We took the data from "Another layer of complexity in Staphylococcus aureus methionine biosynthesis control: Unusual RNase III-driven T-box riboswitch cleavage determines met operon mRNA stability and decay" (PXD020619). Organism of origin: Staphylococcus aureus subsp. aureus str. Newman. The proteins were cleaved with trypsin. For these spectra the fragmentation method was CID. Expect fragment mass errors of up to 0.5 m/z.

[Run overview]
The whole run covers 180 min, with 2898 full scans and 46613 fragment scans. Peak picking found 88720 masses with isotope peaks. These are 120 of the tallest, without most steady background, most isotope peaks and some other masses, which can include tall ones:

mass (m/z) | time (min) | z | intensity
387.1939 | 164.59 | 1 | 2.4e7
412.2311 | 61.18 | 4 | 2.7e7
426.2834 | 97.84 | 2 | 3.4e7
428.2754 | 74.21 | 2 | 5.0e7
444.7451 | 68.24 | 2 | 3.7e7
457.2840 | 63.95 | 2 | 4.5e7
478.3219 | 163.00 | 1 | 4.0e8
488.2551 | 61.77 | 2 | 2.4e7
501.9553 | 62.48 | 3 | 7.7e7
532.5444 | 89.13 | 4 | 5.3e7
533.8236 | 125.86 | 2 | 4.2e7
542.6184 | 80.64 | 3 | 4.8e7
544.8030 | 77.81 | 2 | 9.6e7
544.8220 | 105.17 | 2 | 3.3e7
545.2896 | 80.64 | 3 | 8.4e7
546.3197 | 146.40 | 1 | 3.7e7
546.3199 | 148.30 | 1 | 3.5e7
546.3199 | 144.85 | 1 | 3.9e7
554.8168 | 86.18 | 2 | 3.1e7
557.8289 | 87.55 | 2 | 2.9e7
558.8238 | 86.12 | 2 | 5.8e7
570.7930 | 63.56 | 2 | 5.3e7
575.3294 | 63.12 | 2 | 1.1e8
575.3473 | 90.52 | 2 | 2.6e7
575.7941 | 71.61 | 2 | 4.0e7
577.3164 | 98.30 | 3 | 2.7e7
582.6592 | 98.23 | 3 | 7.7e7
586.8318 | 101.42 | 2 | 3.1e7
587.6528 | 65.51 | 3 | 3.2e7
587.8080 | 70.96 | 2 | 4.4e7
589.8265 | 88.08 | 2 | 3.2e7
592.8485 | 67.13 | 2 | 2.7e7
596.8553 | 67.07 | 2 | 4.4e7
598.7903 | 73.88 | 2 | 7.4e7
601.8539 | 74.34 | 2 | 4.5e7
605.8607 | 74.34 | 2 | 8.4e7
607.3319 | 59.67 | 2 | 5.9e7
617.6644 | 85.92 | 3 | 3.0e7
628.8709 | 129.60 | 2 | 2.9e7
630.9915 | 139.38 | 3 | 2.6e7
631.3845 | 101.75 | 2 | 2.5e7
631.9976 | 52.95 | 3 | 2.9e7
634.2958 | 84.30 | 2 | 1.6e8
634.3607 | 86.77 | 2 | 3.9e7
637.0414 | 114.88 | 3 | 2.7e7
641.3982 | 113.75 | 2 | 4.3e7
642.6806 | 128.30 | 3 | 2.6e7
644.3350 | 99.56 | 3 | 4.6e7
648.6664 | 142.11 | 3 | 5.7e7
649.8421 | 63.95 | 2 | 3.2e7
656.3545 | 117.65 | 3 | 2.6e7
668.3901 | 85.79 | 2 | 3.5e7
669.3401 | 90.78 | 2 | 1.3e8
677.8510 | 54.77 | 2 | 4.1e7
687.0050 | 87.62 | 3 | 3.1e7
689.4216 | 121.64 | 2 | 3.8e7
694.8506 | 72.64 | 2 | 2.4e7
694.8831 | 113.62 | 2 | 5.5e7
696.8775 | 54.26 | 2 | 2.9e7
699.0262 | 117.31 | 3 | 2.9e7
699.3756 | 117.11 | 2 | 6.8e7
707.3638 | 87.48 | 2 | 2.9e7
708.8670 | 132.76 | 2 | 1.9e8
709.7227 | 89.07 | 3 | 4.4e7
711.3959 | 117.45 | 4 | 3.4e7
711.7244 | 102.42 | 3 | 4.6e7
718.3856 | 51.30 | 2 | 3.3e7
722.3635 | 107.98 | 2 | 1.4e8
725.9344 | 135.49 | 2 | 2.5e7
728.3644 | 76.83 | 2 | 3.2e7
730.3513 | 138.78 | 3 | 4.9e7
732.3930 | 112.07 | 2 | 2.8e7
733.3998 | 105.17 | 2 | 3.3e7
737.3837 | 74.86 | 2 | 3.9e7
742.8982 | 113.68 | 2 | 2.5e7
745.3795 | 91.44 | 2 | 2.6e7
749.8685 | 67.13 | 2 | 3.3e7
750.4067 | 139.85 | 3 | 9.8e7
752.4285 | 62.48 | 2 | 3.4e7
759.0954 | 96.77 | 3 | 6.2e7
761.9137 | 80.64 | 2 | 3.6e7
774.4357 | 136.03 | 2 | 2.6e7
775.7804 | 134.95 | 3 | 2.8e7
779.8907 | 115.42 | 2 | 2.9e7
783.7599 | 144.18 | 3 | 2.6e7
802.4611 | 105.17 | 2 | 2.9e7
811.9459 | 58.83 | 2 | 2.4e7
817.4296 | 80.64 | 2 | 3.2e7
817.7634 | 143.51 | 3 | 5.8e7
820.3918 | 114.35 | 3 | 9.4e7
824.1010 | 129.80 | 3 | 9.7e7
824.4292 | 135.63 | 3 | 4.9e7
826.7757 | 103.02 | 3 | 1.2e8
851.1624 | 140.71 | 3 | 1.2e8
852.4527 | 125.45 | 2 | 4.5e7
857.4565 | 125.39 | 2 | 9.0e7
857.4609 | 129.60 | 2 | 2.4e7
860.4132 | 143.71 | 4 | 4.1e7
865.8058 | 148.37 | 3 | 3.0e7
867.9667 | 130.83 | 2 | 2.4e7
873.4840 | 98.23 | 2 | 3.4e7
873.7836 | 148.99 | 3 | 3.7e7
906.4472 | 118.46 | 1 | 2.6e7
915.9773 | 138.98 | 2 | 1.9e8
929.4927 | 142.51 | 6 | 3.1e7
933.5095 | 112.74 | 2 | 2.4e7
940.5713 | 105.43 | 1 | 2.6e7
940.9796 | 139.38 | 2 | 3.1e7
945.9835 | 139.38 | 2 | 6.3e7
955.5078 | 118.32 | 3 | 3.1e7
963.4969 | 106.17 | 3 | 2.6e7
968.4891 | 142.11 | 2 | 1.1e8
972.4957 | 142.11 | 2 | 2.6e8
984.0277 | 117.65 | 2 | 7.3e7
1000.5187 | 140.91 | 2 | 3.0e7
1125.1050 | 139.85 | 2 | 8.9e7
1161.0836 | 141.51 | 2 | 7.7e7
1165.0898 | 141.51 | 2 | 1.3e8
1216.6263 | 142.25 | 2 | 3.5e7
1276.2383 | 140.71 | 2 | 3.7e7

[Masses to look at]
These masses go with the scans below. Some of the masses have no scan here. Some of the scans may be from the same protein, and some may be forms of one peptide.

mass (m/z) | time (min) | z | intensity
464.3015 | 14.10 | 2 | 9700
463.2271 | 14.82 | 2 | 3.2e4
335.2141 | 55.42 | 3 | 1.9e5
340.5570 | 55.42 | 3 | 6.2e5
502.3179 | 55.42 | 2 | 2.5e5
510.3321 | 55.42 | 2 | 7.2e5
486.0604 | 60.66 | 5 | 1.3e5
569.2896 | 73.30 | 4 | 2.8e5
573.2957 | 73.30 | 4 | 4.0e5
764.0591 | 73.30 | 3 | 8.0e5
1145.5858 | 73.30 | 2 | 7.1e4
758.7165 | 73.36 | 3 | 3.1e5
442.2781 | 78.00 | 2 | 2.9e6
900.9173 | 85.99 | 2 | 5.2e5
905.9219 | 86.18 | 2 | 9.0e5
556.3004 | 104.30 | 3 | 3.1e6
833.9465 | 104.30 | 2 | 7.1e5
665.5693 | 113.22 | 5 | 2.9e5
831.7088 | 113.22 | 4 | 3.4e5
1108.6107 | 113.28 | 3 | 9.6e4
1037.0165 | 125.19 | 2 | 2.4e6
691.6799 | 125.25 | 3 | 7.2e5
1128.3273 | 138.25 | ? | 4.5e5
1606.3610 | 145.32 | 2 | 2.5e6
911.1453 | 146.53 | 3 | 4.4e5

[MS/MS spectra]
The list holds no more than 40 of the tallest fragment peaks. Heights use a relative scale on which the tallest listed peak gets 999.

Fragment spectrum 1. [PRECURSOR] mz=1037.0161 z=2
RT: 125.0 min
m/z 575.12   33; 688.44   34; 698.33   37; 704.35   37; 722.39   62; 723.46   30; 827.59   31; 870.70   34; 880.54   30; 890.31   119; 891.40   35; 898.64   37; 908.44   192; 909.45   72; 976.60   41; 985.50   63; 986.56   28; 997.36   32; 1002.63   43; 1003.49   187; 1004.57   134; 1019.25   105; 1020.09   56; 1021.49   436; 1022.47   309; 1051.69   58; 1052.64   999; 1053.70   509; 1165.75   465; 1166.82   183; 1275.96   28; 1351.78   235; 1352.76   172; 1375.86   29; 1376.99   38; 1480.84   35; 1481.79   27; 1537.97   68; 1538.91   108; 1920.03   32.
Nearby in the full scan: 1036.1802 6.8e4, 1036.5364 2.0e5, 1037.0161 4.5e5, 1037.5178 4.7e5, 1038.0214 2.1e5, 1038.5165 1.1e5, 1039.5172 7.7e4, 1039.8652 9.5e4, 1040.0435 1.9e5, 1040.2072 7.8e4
Interpreted peaks: 704.35 is b7-H2O | 722.39 is b7 | 723.46 is b7 iso1 | 827.59 is y7 | 870.70 is y15(2+) | 880.54 is a8 | 890.31 is b8-H2O | 908.44 is b8 | 909.45 is b8 iso1 | 1003.49 is b9-H2O | 1004.57 is b9-H2O iso1 | 1021.49 is b9 | 1022.47 is b9 iso1 | 1052.64 is y9 | 1053.70 is y9 iso1 | 1165.75 is y10 | 1166.82 is y10 iso1 | 1351.78 is y11 | 1352.76 is y11 iso1 | 1375.86 is b12 | 1480.84 is y12 | 1481.79 is y12 iso1 | 1537.97 is y13
Assignment: AFDTTGEWLPQETLDTIK[+8.0142], probability 0.90

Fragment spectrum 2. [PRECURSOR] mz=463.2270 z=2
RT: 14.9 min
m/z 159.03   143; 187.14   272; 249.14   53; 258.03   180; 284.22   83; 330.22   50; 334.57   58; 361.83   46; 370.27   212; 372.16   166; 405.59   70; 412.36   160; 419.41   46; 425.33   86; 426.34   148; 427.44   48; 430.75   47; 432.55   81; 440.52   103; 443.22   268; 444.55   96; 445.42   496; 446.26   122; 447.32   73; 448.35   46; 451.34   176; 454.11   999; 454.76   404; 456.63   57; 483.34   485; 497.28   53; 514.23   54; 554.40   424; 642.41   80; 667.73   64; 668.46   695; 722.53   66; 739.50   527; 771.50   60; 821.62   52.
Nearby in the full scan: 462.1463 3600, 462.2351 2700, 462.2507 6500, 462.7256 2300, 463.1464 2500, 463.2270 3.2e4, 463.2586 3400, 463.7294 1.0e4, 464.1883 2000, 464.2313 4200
Interpreted peaks: 159.03 is a2 | 187.14 is b2 | 258.03 is b3 | 284.22 is y2 | 370.27 is y7(2+) | 372.16 is b4 | 412.36 is y3 | 425.33 is b5-H2O | 443.22 is b5 | 454.11 is parent-H2O(2+) | 483.34 is y4 | 497.28 is b6-NH3 | 514.23 is b6 | 554.40 is y5 | 642.41 is b7 | 668.46 is y6 | 722.53 is y7-NH3 | 739.50 is y7 | 771.50 is b8
Assignment: DAANAAQEK[+8.0142], probability 0.99

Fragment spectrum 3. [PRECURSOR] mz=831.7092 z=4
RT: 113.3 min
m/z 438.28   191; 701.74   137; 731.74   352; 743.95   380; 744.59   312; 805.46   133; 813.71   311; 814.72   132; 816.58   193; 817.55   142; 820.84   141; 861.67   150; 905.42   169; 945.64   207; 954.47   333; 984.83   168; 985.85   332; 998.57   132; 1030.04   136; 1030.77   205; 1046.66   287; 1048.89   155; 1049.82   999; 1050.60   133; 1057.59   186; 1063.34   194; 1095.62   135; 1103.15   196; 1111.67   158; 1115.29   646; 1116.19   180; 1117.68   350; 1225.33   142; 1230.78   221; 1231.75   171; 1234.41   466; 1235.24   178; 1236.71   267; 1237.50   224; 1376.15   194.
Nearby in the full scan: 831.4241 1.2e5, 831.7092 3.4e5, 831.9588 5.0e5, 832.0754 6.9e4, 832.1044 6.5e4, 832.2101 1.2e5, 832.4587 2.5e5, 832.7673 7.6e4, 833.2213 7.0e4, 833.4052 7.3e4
Interpreted peaks: 438.28 is y4 | 743.95 is y21(3+) | 744.59 is y7 | 905.42 is y25(3+) | 954.47 is y26(3+) | 985.85 is y18(2+) | 998.57 is b17(2+) | 1049.82 is y20(2+) | 1057.59 is b29(3+) or y29-H2O(3+) | 1063.34 is y29(3+) | 1095.62 is b9 | 1111.67 is b19(2+) | 1115.29 is y21(2+) | 1225.33 is b22-H2O(2+) | 1234.41 is b22(2+) | 1236.71 is y23(2+) | 1376.15 is b25(2+)
Assignment: K[+8.0142]VIDFLQNEMGATNIR[+10.0083]FPETSGIGIK[+8.0142]PVSK[+8.0142], probability 0.99

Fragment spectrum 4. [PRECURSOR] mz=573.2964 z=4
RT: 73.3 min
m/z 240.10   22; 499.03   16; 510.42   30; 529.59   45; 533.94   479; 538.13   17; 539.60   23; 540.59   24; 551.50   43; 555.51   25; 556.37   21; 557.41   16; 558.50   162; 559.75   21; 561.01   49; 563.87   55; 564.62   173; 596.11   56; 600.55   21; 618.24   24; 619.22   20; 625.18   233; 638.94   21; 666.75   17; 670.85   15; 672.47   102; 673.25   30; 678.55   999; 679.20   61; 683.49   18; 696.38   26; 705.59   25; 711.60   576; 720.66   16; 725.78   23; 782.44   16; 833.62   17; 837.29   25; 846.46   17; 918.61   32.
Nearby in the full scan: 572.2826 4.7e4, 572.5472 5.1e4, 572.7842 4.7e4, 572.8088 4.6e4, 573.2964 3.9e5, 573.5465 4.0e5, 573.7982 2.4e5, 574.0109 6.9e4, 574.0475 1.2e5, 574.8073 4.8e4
Interpreted peaks: 240.10 is b3-H2O | 558.50 is y17(3+) | 561.01 is y11(2+) | 618.24 is b6 | 625.18 is y19(3+) | 638.94 is y13(2+) | 672.47 is y20-H2O(3+) | 678.55 is y20(3+) | 696.38 is y14(2+) | 711.60 is y21(3+) | 837.29 is y17(2+)
Assignment: GTVC[+57.0215]SLGSHDGVGMVFGK[+8.0142]PIAGK[+8.0142], probability 0.99

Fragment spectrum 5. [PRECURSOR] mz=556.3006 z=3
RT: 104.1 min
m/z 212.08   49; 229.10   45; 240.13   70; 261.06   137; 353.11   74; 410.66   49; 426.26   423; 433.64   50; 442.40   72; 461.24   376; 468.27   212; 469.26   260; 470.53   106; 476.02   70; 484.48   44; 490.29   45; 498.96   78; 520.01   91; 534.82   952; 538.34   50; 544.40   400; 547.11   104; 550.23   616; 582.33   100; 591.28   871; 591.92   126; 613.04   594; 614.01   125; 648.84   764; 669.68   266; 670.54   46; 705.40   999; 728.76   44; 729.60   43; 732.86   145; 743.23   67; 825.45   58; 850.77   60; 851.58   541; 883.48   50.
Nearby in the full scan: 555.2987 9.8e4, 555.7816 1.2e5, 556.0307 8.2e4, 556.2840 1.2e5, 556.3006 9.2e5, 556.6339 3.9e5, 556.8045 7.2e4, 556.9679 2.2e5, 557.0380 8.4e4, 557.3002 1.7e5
Interpreted peaks: 240.13 is b2-H2O | 353.11 is b3-H2O | 410.66 is y6(2+) | 461.24 is y7(2+) | 468.27 is b4-H2O | 469.26 is b4-NH3 | 534.82 is y8(2+) | 547.11 is y4 | 550.23 is parent-H2O(3+) | 582.33 is b5-NH3 or y9-H2O(2+) | 591.28 is y9(2+) | 648.84 is y10(2+) | 705.40 is y11(2+) | 732.86 is b12-H2O(2+)
Assignment: QELDLFTC[+57.0215]LR[+10.0083]PVR[+10.0083], probability 0.99

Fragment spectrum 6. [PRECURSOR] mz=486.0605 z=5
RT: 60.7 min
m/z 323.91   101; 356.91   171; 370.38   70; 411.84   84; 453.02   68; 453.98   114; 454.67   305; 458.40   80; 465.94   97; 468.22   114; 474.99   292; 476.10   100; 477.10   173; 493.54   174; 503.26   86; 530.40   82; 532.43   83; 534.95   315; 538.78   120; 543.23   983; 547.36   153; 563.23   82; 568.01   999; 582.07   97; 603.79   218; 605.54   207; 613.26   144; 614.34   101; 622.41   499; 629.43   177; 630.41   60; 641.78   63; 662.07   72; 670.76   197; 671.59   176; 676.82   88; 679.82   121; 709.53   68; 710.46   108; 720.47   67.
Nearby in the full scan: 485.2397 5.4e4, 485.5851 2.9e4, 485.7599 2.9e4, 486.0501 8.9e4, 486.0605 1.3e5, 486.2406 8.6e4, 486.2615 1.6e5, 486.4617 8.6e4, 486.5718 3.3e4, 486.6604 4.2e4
Interpreted peaks: 532.43 is y5 | 534.95 is y10(2+) | 629.43 is y6 | 630.41 is y6 iso1 | 679.82 is b14(2+) | 720.47 is b15-H2O(2+)
Assignment: GTVC[+57.0215]SLGSHDGVGMVFGK[+8.0142]PIAGK[+8.0142]K[+8.0142], probability 0.70

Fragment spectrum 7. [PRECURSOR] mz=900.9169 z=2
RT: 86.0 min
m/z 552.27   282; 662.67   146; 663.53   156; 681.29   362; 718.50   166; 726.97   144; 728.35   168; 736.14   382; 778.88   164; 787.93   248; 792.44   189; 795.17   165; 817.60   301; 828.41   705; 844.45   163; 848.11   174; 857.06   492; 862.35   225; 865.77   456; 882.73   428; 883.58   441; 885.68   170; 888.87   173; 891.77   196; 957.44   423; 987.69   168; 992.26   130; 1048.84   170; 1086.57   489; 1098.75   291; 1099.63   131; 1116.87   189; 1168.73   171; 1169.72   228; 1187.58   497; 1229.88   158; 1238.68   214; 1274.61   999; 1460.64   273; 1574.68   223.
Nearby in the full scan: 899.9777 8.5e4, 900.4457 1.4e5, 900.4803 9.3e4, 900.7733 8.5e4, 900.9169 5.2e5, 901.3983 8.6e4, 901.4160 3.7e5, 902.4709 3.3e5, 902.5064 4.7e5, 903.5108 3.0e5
Interpreted peaks: 552.27 is y4 | 681.29 is y5 | 778.88 is y13-H2O(2+) | 787.93 is y13(2+) | 828.41 is y6 | 844.45 is b8 | 891.77 is parent-H2O(2+) | 957.44 is y7 | 1086.57 is y8 | 1187.58 is y9 | 1274.61 is y10 | 1460.64 is y12 | 1574.68 is y13
Assignment: ILNGESTEEFEYVDR, probability 0.99

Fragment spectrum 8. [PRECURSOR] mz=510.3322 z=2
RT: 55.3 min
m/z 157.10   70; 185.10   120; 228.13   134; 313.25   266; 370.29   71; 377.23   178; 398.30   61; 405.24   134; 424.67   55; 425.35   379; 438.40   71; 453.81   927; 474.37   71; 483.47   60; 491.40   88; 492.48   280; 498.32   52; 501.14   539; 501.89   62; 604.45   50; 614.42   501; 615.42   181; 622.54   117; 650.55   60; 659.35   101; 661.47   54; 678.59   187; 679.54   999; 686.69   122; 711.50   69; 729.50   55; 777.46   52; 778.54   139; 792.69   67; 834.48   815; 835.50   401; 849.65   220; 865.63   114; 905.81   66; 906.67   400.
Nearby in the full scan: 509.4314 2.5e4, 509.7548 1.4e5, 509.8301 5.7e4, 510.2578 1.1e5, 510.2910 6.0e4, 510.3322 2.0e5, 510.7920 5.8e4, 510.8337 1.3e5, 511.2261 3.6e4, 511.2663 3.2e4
Interpreted peaks: 228.13 is b3 | 313.25 is a4 | 370.29 is a5 | 398.30 is b5 | 425.35 is y8(2+) | 438.40 is y3 | 453.81 is y9(2+) | 483.47 is a6 | 491.40 is y4-H2O | 492.48 is y4-NH3 | 501.14 is parent-H2O(2+) | 604.45 is y5-H2O | 622.54 is y5 | 661.47 is y6-H2O | 679.54 is y6 | 711.50 is b8-H2O | 729.50 is b8 | 792.69 is y7 | 849.65 is y8 | 865.63 is b9 | 906.67 is y9
Assignment: IGGIGLAFK[+8.0142]K[+8.0142], probability 0.99

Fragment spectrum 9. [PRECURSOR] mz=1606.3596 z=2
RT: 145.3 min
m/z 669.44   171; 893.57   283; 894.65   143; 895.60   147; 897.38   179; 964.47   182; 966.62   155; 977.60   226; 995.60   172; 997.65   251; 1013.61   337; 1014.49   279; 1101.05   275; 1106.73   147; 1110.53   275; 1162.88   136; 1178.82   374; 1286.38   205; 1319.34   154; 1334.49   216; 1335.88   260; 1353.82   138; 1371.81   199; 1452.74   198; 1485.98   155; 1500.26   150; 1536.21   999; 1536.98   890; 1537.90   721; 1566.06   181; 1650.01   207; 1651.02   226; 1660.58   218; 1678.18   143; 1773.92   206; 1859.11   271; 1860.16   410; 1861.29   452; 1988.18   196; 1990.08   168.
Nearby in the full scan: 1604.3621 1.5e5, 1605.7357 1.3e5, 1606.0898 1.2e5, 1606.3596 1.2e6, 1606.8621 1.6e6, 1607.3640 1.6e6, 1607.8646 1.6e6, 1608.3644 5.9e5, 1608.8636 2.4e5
Interpreted peaks: 669.44 is b7-H2O | 893.57 is y8 | 894.65 is y8 iso1 | 897.38 is b9-NH3 | 995.60 is b10-H2O | 1013.61 is b10 | 1110.53 is b11 | 1178.82 is y11 | 1335.88 is b13-H2O | 1353.82 is b13 | 1536.21 is y14 | 1773.92 is b17 | 1859.11 is y17 | 1988.18 is y18
Assignment: ITQGTEGLNVPNEPIIPFIIGDGIGPDIWK[+8.0142], probability 0.65

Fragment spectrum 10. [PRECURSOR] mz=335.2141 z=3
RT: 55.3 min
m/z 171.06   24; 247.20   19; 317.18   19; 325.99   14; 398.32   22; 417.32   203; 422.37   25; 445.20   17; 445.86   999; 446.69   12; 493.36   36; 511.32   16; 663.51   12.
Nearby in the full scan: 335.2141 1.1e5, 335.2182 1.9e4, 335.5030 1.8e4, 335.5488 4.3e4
Relative to scan 8, this peptide measures about 16.03 Da lighter. Recurring here: that scan's b5. Moved by the same mass, divided by the ion's charge: scan 8's y3 to 422.37, y6 to 663.51, y8(2+) to 417.32, y9(2+) to 445.86.
Interpreted peaks: 171.06 is b2 | 398.32 is b5 | 417.32 is y8(2+) | 422.37 is y3 | 445.86 is y9(2+) | 511.32 is b6 | 663.51 is y6
Assignment: IGGIGLAFKK, probability 0.99

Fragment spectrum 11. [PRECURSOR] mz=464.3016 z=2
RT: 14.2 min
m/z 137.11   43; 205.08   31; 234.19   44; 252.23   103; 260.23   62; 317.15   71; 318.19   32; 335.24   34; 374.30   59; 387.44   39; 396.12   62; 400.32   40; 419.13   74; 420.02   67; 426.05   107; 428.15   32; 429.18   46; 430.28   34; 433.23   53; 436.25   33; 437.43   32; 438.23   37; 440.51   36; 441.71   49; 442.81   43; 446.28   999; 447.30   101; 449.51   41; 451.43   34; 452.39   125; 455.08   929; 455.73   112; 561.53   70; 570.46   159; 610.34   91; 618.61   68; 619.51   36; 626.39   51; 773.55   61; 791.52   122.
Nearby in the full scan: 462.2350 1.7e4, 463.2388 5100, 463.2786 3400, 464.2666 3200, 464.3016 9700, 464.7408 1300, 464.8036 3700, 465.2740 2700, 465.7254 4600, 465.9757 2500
Interpreted peaks: nothing assigned
Assignment: unknown

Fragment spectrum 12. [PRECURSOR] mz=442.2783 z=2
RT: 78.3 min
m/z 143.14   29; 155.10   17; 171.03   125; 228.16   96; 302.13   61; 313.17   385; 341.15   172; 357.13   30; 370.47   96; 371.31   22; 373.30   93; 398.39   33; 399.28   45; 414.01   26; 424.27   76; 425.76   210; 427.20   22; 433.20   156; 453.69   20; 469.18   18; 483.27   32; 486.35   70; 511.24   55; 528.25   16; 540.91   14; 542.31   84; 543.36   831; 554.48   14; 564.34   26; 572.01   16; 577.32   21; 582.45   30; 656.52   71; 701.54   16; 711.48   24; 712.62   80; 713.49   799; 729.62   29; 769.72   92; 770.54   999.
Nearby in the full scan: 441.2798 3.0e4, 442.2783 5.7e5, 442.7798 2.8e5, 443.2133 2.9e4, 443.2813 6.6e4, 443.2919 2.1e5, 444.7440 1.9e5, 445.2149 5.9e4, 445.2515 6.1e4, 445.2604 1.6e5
Against scan 8, the neutral mass is about 136.11 Da lighter. The peaks in common include that scan's b3, b5 and b8. Moved by the same mass: that scan's y3 to 302.13 (y2 here), y5 to 486.35 (y4 here), y6 to 543.36 (y5 here), y7 to 656.52 (y6 here), y8 to 713.49 (y7 here).
Interpreted peaks: 143.14 is a2 | 155.10 is y1 | 171.03 is b2 | 228.16 is b3 | 302.13 is y2 | 341.15 is b4 | 373.30 is y3 | 398.39 is b5 | 433.20 is parent-H2O(2+) | 483.27 is a6 | 486.35 is y4 | 511.24 is b6 | 543.36 is y5 | 564.34 is b7-H2O | 582.45 is b7 | 656.52 is y6 | 711.48 is b8-H2O | 713.49 is y7 | 729.62 is b8 | 770.54 is y8
Assignment: IGGIGLAFK[+8.0142], probability 0.99

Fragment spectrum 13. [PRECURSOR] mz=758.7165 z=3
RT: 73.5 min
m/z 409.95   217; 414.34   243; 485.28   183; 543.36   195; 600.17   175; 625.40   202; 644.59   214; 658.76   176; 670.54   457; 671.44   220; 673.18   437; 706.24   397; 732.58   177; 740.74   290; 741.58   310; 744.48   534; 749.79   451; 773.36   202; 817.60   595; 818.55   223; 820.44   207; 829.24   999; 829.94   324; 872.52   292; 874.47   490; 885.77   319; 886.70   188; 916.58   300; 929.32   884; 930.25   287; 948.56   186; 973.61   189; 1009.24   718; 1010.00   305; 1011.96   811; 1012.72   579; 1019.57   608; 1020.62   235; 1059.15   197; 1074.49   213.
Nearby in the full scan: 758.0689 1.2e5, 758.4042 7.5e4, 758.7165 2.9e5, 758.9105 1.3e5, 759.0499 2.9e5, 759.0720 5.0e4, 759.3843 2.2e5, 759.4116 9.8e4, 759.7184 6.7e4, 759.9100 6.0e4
Against scan 4, the neutral mass is about 16.03 Da lighter. Shifted by that mass, divided by the ion's charge: that scan's y17(2+) to 829.24, y20(3+) to 673.18, y21(3+) to 706.24.
Interpreted peaks: 485.28 is y5 | 670.54 is y7 | 671.44 is y7 iso1 | 673.18 is y20(3+) | 706.24 is y21(3+) | 817.60 is y8 | 818.55 is y8 iso1 | 829.24 is y17(2+) | 885.77 is y18(2+) | 916.58 is y9 | 929.32 is y19(2+) | 1009.24 is y20(2+)
Assignment: GTVC[+57.0215]SLGSHDGVGMVFGKPIAGK, probability 0.90

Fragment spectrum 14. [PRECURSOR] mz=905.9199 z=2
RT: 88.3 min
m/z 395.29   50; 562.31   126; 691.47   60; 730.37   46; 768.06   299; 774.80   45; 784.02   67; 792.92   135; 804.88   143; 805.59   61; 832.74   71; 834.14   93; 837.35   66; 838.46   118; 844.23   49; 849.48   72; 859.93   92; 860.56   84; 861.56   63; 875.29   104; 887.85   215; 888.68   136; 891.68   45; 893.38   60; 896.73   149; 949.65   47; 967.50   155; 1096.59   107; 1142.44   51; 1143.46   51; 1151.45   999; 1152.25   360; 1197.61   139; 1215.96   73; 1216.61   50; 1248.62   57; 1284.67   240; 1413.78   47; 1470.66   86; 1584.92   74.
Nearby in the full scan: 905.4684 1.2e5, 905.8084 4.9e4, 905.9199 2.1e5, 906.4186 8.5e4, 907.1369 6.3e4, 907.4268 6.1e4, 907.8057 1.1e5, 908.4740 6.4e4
Against scan 7, the neutral mass is about 10.01 Da heavier. Shifted by that mass: scan 7's y4 to 562.31, y5 to 691.47, y6 to 838.46, y7 to 967.50, y8 to 1096.59.
Interpreted peaks: 562.31 is y4 | 691.47 is y5 | 784.02 is y13-H2O(2+) | 792.92 is y13(2+) | 838.46 is y6 | 849.48 is y14(2+) | 967.50 is y7 | 1096.59 is y8 | 1197.61 is y9 | 1284.67 is y10 | 1413.78 is y11 | 1470.66 is y12 | 1584.92 is y13
Assignment: ILNGESTEEFEYVDR[+10.0083], probability 0.99

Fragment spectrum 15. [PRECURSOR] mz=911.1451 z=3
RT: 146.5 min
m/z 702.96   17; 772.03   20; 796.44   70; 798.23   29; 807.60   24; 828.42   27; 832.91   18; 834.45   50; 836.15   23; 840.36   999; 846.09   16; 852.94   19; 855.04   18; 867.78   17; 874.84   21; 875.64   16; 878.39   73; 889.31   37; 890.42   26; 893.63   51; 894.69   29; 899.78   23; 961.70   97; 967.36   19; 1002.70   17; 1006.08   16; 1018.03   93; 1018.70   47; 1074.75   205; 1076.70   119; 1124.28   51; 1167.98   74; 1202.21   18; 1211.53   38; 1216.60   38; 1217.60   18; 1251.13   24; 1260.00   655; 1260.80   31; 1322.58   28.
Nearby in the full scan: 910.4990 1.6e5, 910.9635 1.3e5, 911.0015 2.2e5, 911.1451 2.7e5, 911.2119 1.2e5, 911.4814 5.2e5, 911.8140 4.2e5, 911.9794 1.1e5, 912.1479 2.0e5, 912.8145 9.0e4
Interpreted peaks: 840.36 is y23(3+) | 961.70 is y17(2+) | 1018.03 is y18(2+) | 1074.75 is y19(2+) | 1124.28 is y20(2+) | 1260.00 is y23(2+)
Assignment: VNPSSVILSSVLMLEHLGWQEAADK[+8.0142], probability 0.90

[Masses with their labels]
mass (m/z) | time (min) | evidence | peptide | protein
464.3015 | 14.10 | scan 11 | no label | -
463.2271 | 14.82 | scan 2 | DAANAAQEK[+8.0142] | icd
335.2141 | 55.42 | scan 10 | IGGIGLAFKK | SAV0941
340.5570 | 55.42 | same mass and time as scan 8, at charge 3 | IGGIGLAFK[+8.0142]K[+8.0142] | SAV0941
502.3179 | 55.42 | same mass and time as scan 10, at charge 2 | IGGIGLAFKK | SAV0941
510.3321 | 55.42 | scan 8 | IGGIGLAFK[+8.0142]K[+8.0142] | SAV0941
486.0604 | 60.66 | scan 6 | GTVC[+57.0215]SLGSHDGVGMVFGK[+8.0142]PIAGK[+8.0142]K[+8.0142] (uncertain) | SAV0941, if the peptide is right
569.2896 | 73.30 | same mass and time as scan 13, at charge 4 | GTVC[+57.0215]SLGSHDGVGMVFGKPIAGK | SAV0941
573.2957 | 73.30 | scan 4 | GTVC[+57.0215]SLGSHDGVGMVFGK[+8.0142]PIAGK[+8.0142] | SAV0941
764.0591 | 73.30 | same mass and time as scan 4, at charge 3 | GTVC[+57.0215]SLGSHDGVGMVFGK[+8.0142]PIAGK[+8.0142] | SAV0941
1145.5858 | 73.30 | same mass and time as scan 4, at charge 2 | GTVC[+57.0215]SLGSHDGVGMVFGK[+8.0142]PIAGK[+8.0142] | SAV0941
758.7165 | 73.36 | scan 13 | GTVC[+57.0215]SLGSHDGVGMVFGKPIAGK | SAV0941
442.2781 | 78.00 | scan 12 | IGGIGLAFK[+8.0142] | SAV0941
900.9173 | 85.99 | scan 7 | ILNGESTEEFEYVDR | SAV0941
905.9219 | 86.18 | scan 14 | ILNGESTEEFEYVDR[+10.0083] | SAV0941
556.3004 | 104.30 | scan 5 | QELDLFTC[+57.0215]LR[+10.0083]PVR[+10.0083] | icd
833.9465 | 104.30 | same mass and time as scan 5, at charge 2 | QELDLFTC[+57.0215]LR[+10.0083]PVR[+10.0083] | icd
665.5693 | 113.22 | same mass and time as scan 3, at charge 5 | K[+8.0142]VIDFLQNEMGATNIR[+10.0083]FPETSGIGIK[+8.0142]PVSK[+8.0142] | icd
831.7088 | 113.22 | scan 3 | K[+8.0142]VIDFLQNEMGATNIR[+10.0083]FPETSGIGIK[+8.0142]PVSK[+8.0142] | icd
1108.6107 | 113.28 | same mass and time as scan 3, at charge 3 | K[+8.0142]VIDFLQNEMGATNIR[+10.0083]FPETSGIGIK[+8.0142]PVSK[+8.0142] | icd
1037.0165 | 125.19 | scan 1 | AFDTTGEWLPQETLDTIK[+8.0142] | icd
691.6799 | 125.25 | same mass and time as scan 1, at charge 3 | AFDTTGEWLPQETLDTIK[+8.0142] | icd
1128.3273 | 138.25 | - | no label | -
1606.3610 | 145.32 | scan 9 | ITQGTEGLNVPNEPIIPFIIGDGIGPDIWK[+8.0142] (uncertain) | icd, if the peptide is right
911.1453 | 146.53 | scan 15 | VNPSSVILSSVLMLEHLGWQEAADK[+8.0142] | icd

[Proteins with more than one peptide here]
- Scans 1, 2, 3, 5 and 15: 5 peptides of Isocitrate dehydrogenase [NADP] (icd, P65099). These scans cover residues 66-83, 110-122, 164-193, 263-271 and 356-380 of its 422 residues. Scan 9 may belong here too.
- Scans 4, 7, 8, 10, 12, 13 and 14: 4 peptides of Type II NADH:quinone oxidoreductase (SAV0941, Q99VE0). These scans cover residues 336-373 and 390-399 of its 402 residues. Scan 6 may belong here too.